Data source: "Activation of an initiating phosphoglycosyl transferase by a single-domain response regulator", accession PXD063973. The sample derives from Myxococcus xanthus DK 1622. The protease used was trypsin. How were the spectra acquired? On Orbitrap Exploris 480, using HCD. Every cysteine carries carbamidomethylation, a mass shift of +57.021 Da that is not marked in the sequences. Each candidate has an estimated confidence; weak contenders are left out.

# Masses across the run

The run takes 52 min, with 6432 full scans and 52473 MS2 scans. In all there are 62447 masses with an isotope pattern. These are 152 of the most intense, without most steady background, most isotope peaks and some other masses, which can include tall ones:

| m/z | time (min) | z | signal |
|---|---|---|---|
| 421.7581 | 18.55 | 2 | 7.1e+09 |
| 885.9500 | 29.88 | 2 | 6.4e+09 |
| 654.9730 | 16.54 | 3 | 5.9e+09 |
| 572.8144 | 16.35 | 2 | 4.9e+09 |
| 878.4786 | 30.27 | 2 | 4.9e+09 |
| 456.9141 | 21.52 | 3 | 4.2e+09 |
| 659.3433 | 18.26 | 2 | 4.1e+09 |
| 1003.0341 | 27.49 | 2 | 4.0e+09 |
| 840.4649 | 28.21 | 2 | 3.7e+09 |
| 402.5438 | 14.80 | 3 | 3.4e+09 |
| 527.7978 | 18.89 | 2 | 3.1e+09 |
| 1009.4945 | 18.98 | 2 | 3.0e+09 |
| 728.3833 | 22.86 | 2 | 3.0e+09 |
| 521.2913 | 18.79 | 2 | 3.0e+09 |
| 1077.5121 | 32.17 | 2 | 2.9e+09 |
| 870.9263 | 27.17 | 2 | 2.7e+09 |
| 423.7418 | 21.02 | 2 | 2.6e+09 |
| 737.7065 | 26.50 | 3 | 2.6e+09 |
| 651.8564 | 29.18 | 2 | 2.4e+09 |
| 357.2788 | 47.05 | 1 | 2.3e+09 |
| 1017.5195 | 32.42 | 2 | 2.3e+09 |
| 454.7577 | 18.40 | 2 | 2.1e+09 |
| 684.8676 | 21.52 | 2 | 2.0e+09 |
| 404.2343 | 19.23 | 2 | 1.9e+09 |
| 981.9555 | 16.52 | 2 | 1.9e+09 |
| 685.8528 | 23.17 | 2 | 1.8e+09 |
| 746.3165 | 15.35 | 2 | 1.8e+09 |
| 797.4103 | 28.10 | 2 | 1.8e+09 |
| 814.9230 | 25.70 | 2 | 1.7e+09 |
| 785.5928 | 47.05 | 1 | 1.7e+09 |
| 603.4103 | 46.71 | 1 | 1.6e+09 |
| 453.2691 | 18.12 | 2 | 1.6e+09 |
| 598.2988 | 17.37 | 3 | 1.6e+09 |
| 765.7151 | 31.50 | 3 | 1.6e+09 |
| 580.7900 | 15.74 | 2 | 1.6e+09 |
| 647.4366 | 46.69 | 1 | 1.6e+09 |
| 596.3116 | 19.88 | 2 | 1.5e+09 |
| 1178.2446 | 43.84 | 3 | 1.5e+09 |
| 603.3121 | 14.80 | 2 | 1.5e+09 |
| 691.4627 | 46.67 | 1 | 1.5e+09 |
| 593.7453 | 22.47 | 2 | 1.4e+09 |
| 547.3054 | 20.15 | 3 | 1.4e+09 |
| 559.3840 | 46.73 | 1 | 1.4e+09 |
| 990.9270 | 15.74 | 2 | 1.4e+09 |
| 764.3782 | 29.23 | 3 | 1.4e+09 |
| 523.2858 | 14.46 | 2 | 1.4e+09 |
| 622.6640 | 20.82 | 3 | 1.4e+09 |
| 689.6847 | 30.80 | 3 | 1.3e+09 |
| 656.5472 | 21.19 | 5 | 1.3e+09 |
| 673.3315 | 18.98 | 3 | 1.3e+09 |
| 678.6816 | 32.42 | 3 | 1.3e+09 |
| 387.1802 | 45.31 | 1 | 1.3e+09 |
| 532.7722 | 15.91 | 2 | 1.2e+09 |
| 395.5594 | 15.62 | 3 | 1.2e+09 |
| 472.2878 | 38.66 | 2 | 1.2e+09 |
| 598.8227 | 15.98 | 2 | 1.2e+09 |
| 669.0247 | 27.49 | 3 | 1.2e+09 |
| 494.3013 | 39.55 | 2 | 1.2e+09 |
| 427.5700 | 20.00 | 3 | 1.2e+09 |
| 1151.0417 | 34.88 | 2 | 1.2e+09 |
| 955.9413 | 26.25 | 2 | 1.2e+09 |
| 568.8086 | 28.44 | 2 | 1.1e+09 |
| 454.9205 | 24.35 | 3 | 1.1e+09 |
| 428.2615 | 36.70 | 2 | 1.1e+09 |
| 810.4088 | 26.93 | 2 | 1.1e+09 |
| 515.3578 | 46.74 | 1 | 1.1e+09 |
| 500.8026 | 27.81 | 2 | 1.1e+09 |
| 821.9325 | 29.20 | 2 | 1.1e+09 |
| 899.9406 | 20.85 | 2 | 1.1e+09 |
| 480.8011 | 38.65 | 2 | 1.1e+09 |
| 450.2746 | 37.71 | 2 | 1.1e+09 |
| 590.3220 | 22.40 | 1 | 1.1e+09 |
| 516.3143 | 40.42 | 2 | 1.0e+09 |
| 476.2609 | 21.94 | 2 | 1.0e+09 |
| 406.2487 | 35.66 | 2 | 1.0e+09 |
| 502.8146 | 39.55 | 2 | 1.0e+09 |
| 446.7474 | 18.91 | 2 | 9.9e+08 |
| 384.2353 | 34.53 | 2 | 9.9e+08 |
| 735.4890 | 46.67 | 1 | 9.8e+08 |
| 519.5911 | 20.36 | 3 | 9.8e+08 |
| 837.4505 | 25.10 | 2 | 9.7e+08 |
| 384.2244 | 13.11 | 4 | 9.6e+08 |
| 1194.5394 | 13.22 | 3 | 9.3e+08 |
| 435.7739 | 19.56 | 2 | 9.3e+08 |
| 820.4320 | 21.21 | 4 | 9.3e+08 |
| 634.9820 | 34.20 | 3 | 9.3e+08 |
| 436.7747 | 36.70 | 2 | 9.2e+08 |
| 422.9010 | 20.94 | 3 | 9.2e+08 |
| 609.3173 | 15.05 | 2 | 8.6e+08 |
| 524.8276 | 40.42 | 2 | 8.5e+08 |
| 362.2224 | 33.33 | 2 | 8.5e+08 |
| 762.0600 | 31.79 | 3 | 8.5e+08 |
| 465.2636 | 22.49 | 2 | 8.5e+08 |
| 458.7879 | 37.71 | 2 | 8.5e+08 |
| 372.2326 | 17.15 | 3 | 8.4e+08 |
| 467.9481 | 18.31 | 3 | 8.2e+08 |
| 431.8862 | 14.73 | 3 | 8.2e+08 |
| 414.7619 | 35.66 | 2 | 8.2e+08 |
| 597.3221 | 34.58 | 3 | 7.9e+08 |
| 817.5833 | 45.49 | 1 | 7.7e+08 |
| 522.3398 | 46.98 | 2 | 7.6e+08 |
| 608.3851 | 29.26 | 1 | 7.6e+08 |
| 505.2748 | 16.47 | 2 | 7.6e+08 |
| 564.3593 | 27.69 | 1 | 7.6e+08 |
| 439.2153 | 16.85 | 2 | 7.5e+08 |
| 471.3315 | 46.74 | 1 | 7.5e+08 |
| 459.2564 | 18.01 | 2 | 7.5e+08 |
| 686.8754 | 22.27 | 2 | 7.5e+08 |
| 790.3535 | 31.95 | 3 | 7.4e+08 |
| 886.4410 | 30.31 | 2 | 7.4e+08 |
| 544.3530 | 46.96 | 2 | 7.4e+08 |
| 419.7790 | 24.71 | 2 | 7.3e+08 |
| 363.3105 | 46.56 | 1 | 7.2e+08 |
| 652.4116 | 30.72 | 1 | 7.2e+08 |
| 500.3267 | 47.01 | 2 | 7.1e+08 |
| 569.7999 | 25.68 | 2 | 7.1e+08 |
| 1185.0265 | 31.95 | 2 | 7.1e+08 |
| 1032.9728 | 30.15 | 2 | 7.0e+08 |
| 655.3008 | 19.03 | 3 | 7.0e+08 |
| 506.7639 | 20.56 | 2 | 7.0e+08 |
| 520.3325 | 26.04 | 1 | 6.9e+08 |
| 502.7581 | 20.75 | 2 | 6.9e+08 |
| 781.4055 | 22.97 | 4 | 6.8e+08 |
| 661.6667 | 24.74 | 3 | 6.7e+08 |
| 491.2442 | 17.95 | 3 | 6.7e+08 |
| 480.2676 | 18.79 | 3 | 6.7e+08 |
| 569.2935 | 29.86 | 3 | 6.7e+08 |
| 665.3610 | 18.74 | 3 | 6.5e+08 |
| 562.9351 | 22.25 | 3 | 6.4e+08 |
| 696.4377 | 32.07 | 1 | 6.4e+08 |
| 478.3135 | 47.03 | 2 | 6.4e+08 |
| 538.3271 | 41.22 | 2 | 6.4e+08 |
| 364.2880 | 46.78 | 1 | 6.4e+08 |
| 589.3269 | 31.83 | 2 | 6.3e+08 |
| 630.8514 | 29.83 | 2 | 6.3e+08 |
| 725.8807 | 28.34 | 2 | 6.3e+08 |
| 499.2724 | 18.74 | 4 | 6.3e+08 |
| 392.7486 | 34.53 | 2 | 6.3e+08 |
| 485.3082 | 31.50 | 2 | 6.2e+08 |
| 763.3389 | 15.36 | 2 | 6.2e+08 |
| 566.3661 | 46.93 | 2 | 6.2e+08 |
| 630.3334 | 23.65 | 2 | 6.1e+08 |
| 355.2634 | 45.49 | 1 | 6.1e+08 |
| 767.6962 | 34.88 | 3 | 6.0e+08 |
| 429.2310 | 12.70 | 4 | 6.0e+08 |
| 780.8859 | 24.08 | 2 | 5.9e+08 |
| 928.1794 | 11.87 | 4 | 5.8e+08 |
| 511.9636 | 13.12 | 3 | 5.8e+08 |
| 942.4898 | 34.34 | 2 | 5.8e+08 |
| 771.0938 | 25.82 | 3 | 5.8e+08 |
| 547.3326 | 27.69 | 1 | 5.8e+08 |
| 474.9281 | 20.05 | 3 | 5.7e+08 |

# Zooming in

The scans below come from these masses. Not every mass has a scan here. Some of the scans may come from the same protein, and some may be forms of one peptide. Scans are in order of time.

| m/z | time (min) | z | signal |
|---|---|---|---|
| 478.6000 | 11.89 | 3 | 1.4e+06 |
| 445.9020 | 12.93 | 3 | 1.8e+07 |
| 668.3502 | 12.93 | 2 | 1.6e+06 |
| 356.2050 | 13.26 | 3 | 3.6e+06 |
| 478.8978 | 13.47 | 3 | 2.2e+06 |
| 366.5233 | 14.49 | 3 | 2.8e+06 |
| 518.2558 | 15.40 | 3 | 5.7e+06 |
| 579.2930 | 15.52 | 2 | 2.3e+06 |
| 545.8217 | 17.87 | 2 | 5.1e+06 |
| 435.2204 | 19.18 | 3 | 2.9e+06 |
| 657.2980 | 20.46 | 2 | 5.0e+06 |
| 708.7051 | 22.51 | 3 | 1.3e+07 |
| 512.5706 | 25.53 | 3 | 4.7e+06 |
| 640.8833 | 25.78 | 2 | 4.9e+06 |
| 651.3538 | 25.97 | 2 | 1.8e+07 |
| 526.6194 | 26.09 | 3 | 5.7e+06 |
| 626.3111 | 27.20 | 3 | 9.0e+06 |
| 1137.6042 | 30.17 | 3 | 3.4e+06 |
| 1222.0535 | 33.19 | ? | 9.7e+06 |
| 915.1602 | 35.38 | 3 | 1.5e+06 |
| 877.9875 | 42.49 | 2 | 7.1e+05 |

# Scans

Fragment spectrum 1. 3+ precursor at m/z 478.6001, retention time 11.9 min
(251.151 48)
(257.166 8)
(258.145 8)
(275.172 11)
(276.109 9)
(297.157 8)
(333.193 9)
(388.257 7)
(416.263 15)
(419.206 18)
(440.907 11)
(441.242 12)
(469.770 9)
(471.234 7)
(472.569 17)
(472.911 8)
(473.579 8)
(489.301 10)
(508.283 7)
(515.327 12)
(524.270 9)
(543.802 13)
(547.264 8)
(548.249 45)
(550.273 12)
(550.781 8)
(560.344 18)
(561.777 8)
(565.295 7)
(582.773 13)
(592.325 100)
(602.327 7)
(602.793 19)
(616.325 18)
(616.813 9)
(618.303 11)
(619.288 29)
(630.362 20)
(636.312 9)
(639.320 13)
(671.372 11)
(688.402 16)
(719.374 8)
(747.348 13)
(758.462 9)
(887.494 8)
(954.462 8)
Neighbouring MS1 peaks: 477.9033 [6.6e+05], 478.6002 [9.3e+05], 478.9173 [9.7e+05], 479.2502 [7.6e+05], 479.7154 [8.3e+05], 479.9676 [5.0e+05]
First choice: LHPAQEKDVALGR
Probability correct: 0.99
Source protein: LpxI family protein (MXAN_4723, Q1D388)
Fragment ions: 251.151 b2 | 297.157 int PAQ | 416.263 y4 | 440.907 y12^3+ | 441.242 y12^3+ 13C | 508.283 y9^2+ | 515.327 y5 | 543.802 y10^2+ | 592.325 y11^2+ | 630.362 y6 | 758.462 y7 | 887.494 y8
Another precursor seems to contribute: RFNEAQQATIQK [z=3] - 275.172 y2 | 388.257 y3 | 489.301 y4 | 547.264 b4 | 560.344 y5 | 618.303 b5 | 688.402 y6

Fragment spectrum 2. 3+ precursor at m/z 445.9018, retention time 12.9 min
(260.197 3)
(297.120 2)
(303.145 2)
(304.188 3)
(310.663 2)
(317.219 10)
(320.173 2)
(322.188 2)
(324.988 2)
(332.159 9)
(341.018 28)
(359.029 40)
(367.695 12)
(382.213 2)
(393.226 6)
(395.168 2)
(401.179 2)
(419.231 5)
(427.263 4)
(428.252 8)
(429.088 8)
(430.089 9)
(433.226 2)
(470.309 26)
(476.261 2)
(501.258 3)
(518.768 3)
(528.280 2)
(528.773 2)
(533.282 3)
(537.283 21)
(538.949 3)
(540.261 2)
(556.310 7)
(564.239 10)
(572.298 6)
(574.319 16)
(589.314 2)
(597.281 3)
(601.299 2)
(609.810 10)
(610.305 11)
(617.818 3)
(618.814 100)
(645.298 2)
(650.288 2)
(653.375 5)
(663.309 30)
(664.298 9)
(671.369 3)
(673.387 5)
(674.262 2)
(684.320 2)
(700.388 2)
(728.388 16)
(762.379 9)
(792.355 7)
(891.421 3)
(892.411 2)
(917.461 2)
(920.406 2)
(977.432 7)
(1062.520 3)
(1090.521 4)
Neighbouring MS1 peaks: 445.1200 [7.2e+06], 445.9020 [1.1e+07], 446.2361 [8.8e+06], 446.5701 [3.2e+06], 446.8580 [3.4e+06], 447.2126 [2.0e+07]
First choice: VYREDVEQGIK
Probability correct: 0.99
Source protein: PhoH-like protein (MXAN_4738, Q1D373)
Fragment ions: 260.197 y2 | 317.219 y3 | 320.173 int YR | 332.159 b5^2+ | 401.179 int RED | 427.263 y4-H2O | 428.252 y4-NH3 | 528.280 y9-H2O^2+ | 528.773 y9-NH3^2+ | 537.283 y9^2+ | 556.310 y5-H2O | 564.239 int YRED | 574.319 y5 | 609.810 y10-H2O^2+ | 610.305 y10-NH3^2+ | 618.814 y10^2+ | 645.298 b5-H2O | 663.309 b5 | 673.387 y6 | 762.379 b6 | 891.421 b7 | 917.461 y8

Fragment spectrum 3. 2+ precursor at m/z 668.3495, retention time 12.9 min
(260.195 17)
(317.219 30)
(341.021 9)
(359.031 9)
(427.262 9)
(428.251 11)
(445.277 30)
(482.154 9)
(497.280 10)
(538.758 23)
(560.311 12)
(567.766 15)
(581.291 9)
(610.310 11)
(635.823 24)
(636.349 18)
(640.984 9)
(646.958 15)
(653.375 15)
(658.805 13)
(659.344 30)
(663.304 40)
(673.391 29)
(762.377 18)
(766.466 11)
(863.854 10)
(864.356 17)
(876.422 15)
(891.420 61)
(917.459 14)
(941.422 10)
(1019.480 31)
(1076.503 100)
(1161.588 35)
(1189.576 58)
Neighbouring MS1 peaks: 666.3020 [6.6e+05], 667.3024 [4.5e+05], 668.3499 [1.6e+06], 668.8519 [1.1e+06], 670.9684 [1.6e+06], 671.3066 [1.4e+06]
The same neutral mass as scan 2, in a different charge state and at about the same time. Shared peaks include that scan's b5, b6, b7, y2, y3, y6 and y8.
First choice: VYREDVEQGIK
Probability correct: 0.99
Source protein: PhoH-like protein (MXAN_4738, Q1D373)
Fragment ions: 260.195 y2 | 317.219 y3 | 428.251 y4-NH3 | 445.277 y4 | 538.758 b9^2+ | 659.344 precursor-H2O^2+ | 663.304 b5 | 673.391 y6 | 762.377 b6 | 891.420 b7 | 917.459 y8 | 1019.480 b8 | 1076.503 b9 | 1161.588 a10 | 1189.576 b10

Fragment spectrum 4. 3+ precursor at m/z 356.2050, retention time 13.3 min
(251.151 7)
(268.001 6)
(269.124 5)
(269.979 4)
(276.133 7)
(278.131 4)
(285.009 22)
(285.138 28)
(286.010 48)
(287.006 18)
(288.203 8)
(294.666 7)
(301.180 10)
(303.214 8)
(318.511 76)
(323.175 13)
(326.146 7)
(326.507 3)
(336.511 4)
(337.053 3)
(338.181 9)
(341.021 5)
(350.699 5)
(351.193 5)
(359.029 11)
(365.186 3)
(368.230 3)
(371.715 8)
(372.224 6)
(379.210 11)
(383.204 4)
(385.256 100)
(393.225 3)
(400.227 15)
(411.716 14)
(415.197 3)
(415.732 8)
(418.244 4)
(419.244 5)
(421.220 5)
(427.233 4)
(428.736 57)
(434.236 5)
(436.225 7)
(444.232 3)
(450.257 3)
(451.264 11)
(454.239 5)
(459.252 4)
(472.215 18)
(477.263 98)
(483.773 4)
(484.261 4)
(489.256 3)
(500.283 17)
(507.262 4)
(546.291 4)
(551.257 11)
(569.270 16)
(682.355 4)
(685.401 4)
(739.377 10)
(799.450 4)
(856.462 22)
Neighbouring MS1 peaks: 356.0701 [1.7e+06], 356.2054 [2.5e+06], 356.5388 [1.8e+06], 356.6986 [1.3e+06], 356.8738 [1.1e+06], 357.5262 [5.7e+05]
First choice: LPGGGGKDPLR
Probability correct: 0.99
Source protein: Riboflavin biosynthesis protein RibD (ribD, Q1D347)
Fragment ions: 269.124 int PGGG | 288.203 y2 | 318.511 y10^3+ | 326.146 int PGGGG | 368.230 y3-NH3 | 371.715 y7^2+ | 385.256 y3 | 400.227 y8^2+ | 421.220 b6-H2O | 428.736 y9^2+ | 454.239 int PGGGGK | 477.263 y10^2+ | 500.283 y4 | 682.355 b8 | 685.401 y6 | 799.450 y8 | 856.462 y9

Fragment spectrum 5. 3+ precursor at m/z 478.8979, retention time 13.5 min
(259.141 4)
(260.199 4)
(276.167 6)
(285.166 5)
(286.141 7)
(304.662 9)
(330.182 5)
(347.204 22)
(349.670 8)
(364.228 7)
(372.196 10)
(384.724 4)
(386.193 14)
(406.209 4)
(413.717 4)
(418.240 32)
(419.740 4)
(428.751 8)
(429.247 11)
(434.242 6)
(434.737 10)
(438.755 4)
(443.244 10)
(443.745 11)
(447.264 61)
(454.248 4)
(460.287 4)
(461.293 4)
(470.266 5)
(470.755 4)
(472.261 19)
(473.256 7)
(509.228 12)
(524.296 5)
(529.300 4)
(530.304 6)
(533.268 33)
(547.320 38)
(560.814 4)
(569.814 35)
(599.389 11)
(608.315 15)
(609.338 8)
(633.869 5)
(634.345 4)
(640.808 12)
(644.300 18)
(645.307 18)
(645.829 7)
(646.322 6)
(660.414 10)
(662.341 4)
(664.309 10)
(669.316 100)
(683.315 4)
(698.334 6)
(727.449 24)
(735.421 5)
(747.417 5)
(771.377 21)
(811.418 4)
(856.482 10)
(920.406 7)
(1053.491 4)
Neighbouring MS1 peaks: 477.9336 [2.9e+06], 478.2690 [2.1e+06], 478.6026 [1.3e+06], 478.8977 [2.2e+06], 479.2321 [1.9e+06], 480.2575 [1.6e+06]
First choice: PGARPEYMDAATR
Probability correct: 0.99
Source protein: Cytokinin riboside 5'-monophosphate phosphoribohydrolase (MXAN_4631, Q1D3H6)
Fragment ions: 259.141 y2-NH3 | 276.167 y2 | 285.166 int GAR | 304.662 b6^2+ | 347.204 y3 | 386.193 b7^2+ | 418.240 y4 | 509.228 b9^2+ | 533.268 y5 | 608.315 b6 | 640.808 y11^2+ | 664.309 y6 | 669.316 y12^2+ | 771.377 b7

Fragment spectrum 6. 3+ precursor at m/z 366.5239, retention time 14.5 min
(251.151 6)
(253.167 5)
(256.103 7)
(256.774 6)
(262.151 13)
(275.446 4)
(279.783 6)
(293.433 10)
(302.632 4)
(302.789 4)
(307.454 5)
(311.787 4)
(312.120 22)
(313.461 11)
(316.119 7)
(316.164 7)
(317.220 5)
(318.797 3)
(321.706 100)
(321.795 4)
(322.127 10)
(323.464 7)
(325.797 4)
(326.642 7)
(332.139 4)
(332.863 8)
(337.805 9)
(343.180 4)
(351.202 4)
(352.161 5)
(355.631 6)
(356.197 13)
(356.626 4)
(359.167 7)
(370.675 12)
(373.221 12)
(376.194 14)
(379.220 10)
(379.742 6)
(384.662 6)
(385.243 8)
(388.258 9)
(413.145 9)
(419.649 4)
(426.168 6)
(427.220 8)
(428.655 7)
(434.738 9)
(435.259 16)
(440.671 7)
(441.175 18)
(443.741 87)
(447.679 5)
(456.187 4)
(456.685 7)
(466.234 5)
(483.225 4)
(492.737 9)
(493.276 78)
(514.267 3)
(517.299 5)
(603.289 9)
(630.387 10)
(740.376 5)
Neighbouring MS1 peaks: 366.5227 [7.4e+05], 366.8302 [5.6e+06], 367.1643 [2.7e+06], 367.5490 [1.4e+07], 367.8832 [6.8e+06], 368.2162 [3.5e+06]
First choice: no confident match

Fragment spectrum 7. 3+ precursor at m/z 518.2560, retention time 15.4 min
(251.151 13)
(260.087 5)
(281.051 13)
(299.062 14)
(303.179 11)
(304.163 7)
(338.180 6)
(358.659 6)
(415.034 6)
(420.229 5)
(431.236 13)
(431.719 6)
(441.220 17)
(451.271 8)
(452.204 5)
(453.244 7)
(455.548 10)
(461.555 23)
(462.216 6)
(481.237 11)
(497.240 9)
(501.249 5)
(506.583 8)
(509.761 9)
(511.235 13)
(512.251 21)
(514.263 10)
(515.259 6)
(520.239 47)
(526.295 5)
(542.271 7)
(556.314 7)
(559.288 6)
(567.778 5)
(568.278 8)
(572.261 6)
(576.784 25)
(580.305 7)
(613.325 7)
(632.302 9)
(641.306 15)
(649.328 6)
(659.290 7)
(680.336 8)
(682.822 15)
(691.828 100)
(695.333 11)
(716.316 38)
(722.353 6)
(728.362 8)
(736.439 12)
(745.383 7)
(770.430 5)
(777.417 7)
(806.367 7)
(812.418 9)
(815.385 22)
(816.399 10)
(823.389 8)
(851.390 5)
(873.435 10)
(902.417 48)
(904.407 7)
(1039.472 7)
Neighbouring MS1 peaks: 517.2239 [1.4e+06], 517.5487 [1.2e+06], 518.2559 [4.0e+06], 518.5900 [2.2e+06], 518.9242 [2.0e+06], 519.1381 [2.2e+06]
First choice: GLTELHSVGSMHER
Probability correct: 0.99
Source protein: Cytokinin riboside 5'-monophosphate phosphoribohydrolase (MXAN_4631, Q1D3H6)
Fragment ions: 251.151 int LH | 304.163 y2 | 338.180 int LHS | 358.659 y6^2+ | 441.220 y3 | 461.555 y12^3+ | 511.235 y9-H2O^2+ | 512.251 precursor-H2O^3+ | 520.239 y9^2+ | 567.778 y10-H2O^2+ | 572.261 y4 | 576.784 y10^2+ | 632.302 y11-H2O^2+ | 641.306 y11^2+ | 659.290 y5 | 682.822 y12-H2O^2+ | 691.828 y12^2+ | 716.316 y6 | 815.385 y7 | 902.417 y8 | 1039.472 y9

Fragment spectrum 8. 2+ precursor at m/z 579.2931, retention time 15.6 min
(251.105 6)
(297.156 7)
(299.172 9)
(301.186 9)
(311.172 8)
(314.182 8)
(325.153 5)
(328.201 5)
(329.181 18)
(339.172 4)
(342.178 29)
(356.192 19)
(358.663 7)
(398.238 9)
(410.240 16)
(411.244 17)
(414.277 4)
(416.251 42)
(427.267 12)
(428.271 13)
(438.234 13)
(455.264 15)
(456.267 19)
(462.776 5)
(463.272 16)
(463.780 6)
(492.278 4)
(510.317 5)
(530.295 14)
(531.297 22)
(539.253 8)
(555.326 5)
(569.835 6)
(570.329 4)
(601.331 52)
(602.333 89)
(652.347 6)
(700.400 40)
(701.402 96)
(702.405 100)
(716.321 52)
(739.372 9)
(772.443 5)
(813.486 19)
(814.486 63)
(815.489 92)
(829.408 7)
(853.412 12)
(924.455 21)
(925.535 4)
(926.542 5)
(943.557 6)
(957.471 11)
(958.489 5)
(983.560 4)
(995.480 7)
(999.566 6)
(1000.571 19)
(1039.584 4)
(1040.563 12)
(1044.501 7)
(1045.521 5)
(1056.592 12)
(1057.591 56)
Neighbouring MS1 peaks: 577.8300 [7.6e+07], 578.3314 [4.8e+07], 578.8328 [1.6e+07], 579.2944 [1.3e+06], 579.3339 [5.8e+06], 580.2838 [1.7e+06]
First choice: LSGALPEDEAR
Probability correct: 0.90
Source protein: Conserved domain protein (MXAN_2357, Q1D9U6)
Fragment ions: 301.186 a4 | 311.172 b4-H2O | 329.181 b4 | 358.663 y6^2+ | 716.321 y6 | 829.408 y7 | 957.471 y9 | 1044.501 y10
Another precursor seems to contribute: VGGQLVANPTAK [z=2] - 342.178 b4 | 416.251 y4 | 455.264 b5 | 530.295 y5 | 601.331 y6 | 700.400 y7 | 813.486 y8

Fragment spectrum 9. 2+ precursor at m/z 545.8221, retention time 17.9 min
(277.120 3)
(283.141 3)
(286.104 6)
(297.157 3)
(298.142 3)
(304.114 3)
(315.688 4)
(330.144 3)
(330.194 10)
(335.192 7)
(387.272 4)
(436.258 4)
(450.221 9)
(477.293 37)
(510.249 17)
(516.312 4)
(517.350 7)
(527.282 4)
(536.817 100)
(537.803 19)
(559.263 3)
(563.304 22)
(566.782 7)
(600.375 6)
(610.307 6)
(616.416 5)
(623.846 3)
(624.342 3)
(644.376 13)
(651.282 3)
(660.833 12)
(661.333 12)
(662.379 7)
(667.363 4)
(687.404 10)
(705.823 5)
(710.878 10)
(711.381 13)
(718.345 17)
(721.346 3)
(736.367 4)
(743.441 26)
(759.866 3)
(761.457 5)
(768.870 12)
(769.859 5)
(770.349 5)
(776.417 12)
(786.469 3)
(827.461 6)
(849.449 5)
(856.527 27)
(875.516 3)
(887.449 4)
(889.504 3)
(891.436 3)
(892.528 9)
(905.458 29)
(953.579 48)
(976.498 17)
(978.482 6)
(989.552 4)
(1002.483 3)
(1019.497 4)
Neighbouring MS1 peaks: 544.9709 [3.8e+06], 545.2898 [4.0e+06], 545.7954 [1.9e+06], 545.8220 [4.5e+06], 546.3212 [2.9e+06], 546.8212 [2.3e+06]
First choice: HPLVQEVIR
Probability correct: 0.99
Source protein: PhoH-like protein (MXAN_4738, Q1D373)
Fragment ions: 330.194 b3-H2O | 387.272 y3 | 477.293 y8^2+ | 516.312 y4 | 536.817 precursor-H2O^2+ | 644.376 y5 | 743.441 y6 | 856.527 y7 | 953.579 y8
Another precursor seems to contribute: LAENVLDSTK [z=2] - 335.192 y3 | 450.221 y4 | 527.282 b5 | 563.304 y5 | 776.417 y7 | 905.458 y8 | 976.498 y9

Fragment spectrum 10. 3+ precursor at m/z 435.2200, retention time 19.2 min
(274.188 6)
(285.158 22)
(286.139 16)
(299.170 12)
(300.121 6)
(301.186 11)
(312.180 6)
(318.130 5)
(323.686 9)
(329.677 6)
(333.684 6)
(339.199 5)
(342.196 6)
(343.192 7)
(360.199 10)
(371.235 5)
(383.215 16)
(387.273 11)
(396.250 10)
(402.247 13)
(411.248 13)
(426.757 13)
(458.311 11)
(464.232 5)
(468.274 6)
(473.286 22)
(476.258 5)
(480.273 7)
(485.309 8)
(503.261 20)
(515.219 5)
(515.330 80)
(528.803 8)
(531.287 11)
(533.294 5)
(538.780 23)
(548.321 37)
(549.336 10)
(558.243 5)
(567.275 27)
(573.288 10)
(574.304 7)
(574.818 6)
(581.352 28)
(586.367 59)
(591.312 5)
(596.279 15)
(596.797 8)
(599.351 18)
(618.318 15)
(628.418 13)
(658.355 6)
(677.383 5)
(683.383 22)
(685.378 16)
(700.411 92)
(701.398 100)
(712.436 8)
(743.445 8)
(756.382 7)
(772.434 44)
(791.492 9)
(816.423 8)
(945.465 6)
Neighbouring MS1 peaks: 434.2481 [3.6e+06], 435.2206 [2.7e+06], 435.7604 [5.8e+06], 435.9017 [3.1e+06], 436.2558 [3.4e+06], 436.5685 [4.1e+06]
First choice: GISTEMHPYLR
Probability correct: 0.90
Source protein: Uncharacterized protein (MXAN_1170, Q1DD43)
Fragment ions: 343.192 y5^2+ | 464.232 y7-H2O^2+ | 531.287 y4-NH3 | 548.321 y4 | 567.275 y9^2+ | 685.378 y5 | 816.423 y6 | 945.465 y7

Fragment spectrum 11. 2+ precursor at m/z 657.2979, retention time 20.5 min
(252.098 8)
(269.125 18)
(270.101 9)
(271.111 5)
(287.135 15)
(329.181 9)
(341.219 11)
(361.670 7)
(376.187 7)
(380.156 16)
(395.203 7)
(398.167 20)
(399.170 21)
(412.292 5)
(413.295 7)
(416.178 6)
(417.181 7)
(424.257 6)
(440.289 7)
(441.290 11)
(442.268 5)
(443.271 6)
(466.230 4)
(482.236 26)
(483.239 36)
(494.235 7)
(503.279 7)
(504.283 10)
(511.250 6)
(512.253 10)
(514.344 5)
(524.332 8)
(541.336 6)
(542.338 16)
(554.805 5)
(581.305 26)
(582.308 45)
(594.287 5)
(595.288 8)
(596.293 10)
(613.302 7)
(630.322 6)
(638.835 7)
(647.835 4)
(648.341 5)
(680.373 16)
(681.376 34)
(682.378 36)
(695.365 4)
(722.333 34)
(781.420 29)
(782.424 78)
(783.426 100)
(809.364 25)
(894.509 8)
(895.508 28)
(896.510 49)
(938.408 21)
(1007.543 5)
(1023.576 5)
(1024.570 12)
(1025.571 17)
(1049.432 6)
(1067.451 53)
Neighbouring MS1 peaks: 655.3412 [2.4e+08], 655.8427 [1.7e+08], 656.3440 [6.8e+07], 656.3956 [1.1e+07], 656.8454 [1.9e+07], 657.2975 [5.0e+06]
First choice: FVEESPMSTMR
Probability correct: 0.99
Source protein: Uncharacterized protein (MXAN_1170, Q1DD43)
Fragment ions: 361.670 y6^2+ | 376.187 b3 | 494.235 y4 | 722.333 y6 | 809.364 y7 | 938.408 y8 | 1049.432 y9-H2O | 1067.451 y9

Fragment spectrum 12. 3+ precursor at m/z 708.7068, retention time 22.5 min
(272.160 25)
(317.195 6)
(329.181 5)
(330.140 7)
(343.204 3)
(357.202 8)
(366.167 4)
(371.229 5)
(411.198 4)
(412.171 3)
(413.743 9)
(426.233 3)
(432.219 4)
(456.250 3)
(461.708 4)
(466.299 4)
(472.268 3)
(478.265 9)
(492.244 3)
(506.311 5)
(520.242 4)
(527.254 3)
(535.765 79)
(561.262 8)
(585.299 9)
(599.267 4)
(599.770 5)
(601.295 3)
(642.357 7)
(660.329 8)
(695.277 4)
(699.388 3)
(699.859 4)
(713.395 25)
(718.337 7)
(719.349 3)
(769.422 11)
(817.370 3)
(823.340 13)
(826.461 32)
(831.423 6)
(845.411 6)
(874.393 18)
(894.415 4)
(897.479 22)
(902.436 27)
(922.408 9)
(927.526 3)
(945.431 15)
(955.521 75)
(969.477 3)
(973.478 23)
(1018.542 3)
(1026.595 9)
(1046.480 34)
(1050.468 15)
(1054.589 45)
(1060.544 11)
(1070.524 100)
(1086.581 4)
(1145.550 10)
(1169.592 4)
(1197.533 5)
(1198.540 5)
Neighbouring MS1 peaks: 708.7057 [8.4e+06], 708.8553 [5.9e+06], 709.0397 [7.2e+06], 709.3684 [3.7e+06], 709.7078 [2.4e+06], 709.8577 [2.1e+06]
First choice: ARVESVALEVPAGGQVEDAAR
Probability correct: 0.99
Source protein: Cytosol aminopeptidase N-terminal domain protein (MXAN_4760, Q1D351)
Fragment ions: 317.195 y3 | 357.202 b7^2+ | 411.198 int PAGGQ | 413.743 b8^2+ | 432.219 y4 | 478.265 b9^2+ | 527.254 y11-NH3^2+ | 535.765 y11^2+ | 561.262 y5 | 585.299 y12^2+ | 642.357 b6 | 660.329 y6 | 713.395 b7 | 845.411 y8 | 902.436 y9 | 927.526 a9 | 955.521 b9 | 973.478 y10 | 1026.595 a10 | 1054.589 b10 | 1070.524 y11 | 1169.592 y12
Another precursor seems to contribute: SALVTAGTDYSGFK [z=2] - 272.160 b3 | 371.229 b4 | 601.295 y5 | 817.370 y7 | 874.393 y8 | 945.431 y9 | 1046.480 y10 | 1145.550 y11

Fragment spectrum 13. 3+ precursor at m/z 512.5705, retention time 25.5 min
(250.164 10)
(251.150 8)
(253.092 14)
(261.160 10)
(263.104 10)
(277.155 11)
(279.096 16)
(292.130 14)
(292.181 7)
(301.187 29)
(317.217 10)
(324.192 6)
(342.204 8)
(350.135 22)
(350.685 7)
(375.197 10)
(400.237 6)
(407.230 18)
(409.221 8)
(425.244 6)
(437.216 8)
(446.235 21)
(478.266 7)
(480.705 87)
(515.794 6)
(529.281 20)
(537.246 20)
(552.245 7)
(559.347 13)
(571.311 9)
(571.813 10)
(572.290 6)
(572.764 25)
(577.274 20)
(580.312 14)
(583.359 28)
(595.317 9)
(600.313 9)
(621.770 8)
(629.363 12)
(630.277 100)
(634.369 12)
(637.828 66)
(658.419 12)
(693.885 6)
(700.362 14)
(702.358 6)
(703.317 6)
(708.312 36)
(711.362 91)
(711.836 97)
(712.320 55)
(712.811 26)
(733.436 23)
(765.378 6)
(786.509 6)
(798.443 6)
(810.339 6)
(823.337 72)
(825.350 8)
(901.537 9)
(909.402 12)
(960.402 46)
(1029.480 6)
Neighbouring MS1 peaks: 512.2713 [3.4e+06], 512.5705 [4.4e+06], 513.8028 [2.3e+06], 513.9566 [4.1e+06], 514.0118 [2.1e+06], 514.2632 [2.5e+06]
First choice: LYDALHDMMAAER
Probability correct: 0.99
Source protein: PhoH-like protein (MXAN_4738, Q1D373)
Fragment ions: 277.155 b2 | 350.135 int YDA | 375.197 y3 | 437.216 int DALH | 446.235 y4 | 480.705 y8^2+ | 537.246 y9^2+ | 572.764 y10^2+ | 577.274 y5 | 621.770 y11-NH3^2+ | 630.277 y11^2+ | 708.312 y6 | 823.337 y7 | 960.402 y8

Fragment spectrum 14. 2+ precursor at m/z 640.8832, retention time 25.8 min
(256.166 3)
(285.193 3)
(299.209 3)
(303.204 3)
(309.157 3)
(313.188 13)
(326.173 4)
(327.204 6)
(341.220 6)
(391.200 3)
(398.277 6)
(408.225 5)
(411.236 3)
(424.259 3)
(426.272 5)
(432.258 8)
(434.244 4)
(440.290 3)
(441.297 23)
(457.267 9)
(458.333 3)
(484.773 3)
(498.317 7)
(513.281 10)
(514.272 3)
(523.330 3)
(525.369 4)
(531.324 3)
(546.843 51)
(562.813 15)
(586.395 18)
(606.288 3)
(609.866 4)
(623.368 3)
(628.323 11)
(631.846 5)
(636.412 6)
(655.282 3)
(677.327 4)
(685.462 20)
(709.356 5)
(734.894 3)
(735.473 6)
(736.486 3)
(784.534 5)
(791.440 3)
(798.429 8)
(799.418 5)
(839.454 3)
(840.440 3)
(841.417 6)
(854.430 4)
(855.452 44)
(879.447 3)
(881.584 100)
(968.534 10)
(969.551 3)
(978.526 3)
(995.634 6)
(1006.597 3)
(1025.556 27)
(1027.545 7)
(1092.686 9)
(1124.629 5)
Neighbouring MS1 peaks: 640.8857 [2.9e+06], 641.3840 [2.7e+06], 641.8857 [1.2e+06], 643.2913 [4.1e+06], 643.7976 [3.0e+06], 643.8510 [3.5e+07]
First choice: TSPNPVVGAVLVK
Probability correct: 0.99
Source protein: Riboflavin biosynthesis protein RibD (ribD, Q1D347)
Fragment ions: 256.166 int VVG | 309.157 int PNP | 327.204 int VVGA | 341.220 int GAVL | 408.225 int PNPV | 424.259 int PVVGA | 441.297 y9^2+ | 458.333 y4 | 498.317 y10^2+ | 546.843 y11^2+ | 586.395 y6 | 685.462 y7 | 784.534 y8 | 881.584 y9 | 995.634 y10 | 1092.686 y11

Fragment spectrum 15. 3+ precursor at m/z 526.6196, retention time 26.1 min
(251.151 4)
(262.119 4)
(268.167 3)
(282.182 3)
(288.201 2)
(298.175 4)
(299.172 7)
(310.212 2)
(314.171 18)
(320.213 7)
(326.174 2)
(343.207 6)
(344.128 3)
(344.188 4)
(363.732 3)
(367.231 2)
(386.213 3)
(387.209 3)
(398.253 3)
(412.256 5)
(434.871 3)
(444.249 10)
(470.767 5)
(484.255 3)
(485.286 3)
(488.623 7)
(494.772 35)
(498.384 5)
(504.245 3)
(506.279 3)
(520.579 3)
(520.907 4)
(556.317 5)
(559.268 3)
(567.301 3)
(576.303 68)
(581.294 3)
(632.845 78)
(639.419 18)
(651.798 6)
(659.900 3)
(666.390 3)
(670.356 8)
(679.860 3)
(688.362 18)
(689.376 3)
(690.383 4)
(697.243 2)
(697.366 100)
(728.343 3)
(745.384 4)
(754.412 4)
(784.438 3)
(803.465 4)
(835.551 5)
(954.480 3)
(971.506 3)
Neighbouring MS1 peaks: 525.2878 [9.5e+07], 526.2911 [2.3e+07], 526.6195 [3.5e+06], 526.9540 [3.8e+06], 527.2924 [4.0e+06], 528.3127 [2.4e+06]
First choice: none found

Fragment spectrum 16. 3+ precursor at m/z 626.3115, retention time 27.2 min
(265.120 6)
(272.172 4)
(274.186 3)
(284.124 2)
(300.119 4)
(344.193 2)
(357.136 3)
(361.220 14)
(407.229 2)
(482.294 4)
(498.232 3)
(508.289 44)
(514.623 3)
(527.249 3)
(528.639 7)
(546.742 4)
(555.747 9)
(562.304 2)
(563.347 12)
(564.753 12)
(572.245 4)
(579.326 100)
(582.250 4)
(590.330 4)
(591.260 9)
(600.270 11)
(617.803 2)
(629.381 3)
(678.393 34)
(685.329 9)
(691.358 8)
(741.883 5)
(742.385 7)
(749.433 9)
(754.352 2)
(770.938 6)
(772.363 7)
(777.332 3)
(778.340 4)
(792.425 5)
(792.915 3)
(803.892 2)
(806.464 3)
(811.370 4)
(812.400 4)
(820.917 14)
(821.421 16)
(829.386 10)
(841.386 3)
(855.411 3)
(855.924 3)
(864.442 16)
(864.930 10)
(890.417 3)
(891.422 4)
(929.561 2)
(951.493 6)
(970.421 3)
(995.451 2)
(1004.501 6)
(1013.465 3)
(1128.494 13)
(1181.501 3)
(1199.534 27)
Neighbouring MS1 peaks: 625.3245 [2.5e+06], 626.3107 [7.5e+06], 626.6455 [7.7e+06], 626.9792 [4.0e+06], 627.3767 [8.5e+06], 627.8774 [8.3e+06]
First choice: GTEFHLSGPSDAVAFSVR
Probability correct: 0.99
Source protein: PhoH-like protein (MXAN_4738, Q1D373)
Fragment ions: 274.186 y2 | 300.119 int PSD | 344.193 y3-NH3 | 361.220 y3 | 498.232 b10-H2O^2+ | 508.289 y4 | 555.747 b11-H2O^2+ | 562.304 y5-NH3 | 564.753 b11^2+ | 572.245 b5 | 579.326 y5 | 591.260 b12-H2O^2+ | 600.270 b12^2+ | 678.393 y6 | 685.329 b6 | 749.433 y7 | 754.352 b7-H2O | 772.363 b7 | 811.370 b8-H2O | 829.386 b8 | 951.493 y9 | 995.451 b10-H2O | 1013.465 b10 | 1128.494 b11 | 1199.534 b12

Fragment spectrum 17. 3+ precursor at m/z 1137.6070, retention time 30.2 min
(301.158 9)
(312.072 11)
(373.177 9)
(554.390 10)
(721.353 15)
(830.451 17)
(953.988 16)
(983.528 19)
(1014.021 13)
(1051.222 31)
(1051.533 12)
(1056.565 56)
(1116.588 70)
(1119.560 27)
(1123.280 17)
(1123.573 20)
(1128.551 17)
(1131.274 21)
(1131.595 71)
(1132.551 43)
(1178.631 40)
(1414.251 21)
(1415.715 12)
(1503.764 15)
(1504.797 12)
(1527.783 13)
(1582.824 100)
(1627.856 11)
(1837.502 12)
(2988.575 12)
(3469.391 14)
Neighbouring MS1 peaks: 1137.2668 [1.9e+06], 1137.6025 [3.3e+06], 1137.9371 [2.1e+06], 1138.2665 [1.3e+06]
First choice: no confident match

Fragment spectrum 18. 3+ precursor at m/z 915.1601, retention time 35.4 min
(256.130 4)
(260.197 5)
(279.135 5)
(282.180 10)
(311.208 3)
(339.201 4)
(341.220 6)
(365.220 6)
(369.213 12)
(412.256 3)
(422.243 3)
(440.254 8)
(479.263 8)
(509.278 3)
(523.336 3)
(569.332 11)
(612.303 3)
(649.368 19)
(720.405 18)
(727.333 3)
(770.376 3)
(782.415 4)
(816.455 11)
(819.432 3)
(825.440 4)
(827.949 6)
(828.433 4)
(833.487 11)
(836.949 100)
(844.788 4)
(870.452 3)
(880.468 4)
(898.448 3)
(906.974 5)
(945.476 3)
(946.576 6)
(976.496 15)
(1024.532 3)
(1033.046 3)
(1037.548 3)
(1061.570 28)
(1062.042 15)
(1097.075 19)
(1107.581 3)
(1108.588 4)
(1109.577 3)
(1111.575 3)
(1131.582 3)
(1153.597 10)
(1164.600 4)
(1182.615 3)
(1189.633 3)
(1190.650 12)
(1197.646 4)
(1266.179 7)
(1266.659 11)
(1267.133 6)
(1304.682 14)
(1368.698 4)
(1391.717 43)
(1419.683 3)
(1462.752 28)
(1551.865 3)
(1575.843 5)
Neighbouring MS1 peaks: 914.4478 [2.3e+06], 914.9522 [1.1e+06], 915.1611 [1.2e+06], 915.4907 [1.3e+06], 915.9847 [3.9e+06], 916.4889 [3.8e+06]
First choice: VLGPALAGLPDAEREAMLEQLPPDLK
Probability correct: 0.90
Source protein: Uncharacterized protein (MXAN_2440, Q1D9L3)
Fragment ions: 260.197 y2 | 569.332 y5 | 825.440 y23^3+ | 870.452 y15^2+ | 976.496 y17^2+ | 1024.532 y18-NH3^2+ | 1033.046 y18^2+ | 1097.075 y20^2+ | 1153.597 y21^2+ | 1266.179 y24^2+

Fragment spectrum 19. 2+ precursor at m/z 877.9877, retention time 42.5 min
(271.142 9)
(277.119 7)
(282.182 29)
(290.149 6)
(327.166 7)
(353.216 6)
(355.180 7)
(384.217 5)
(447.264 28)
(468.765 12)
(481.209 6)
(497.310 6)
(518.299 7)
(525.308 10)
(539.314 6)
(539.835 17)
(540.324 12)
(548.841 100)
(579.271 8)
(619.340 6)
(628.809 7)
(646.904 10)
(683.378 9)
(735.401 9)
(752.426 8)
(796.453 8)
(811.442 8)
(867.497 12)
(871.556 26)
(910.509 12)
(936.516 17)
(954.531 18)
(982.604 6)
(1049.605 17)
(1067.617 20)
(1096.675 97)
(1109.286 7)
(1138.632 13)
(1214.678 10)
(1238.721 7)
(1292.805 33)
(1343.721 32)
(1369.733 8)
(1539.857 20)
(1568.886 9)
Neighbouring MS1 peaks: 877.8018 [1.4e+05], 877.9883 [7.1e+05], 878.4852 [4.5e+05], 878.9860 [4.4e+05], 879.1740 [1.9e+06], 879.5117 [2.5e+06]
First choice: AAQLLEQGVVEVAPLAF
Probability correct: 0.90
Source protein: PhoH-like protein (MXAN_4738, Q1D373)
Fragment ions: 271.142 b3 | 447.264 y4 | 497.310 b5 | 518.299 y5 | 811.442 b8 | 910.509 b9 | 1138.632 b11

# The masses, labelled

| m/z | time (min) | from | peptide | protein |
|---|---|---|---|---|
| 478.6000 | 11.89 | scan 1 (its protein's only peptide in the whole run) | LHPAQEKDVALGR | LpxI family protein (Q1D388) (rests on one peptide) |
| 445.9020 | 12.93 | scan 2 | VYREDVEQGIK | PhoH-like protein (Q1D373) |
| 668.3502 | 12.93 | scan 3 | VYREDVEQGIK | PhoH-like protein (Q1D373) |
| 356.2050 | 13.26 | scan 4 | LPGGGGKDPLR | ribD |
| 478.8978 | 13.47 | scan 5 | PGARPEYMDAATR | Cytokinin riboside 5'-monophosphate phosphoribohydrolase (Q1D3H6) |
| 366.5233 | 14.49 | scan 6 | no label | - |
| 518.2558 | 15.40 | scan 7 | GLTELHSVGSMHER | Cytokinin riboside 5'-monophosphate phosphoribohydrolase (Q1D3H6) |
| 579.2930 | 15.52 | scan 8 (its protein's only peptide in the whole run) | LSGALPEDEAR | Conserved domain protein (Q1D9U6) (rests on one peptide) |
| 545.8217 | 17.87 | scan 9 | HPLVQEVIR | PhoH-like protein (Q1D373) |
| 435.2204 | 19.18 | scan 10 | GISTEMHPYLR | Uncharacterized protein (Q1DD43) |
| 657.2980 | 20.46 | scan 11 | FVEESPMSTMR | Uncharacterized protein (Q1DD43) |
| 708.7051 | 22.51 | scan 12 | ARVESVALEVPAGGQVEDAAR | Cytosol aminopeptidase N-terminal domain protein (Q1D351) |
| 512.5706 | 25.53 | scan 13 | LYDALHDMMAAER | PhoH-like protein (Q1D373) |
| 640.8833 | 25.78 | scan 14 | TSPNPVVGAVLVK | ribD |
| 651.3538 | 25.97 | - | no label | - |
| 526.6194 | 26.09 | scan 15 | no label | - |
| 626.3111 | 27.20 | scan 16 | GTEFHLSGPSDAVAFSVR | PhoH-like protein (Q1D373) |
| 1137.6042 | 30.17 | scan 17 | no label | - |
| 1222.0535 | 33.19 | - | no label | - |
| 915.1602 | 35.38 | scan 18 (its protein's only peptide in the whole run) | VLGPALAGLPDAEREAMLEQLPPDLK | Uncharacterized protein (Q1D9L3) (rests on one peptide) |
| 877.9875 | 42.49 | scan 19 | AAQLLEQGVVEVAPLAF | PhoH-like protein (Q1D373) |

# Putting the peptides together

- Scans 2, 3, 9, 13, 16 and 19: 5 peptides of PhoH-like protein (MXAN_4738, Q1D373). These scans cover residues 53-70, 85-95, 202-231 and 313-321 of its 361 residues.
- Scans 4 and 14: 2 peptides of Riboflavin biosynthesis protein RibD (ribD, Q1D347). These scans cover residues 46-58 and 233-243 of its 387 residues.
- Scans 5 and 7: 2 peptides of Cytokinin riboside 5'-monophosphate phosphoribohydrolase (MXAN_4631, Q1D3H6). These scans cover residues 14-26 and 79-92 of its 197 residues.
- Scans 10 and 11: 2 peptides of Uncharacterized protein (MXAN_1170, Q1DD43). These scans cover residues 6-16 and 66-76 of its 141 residues.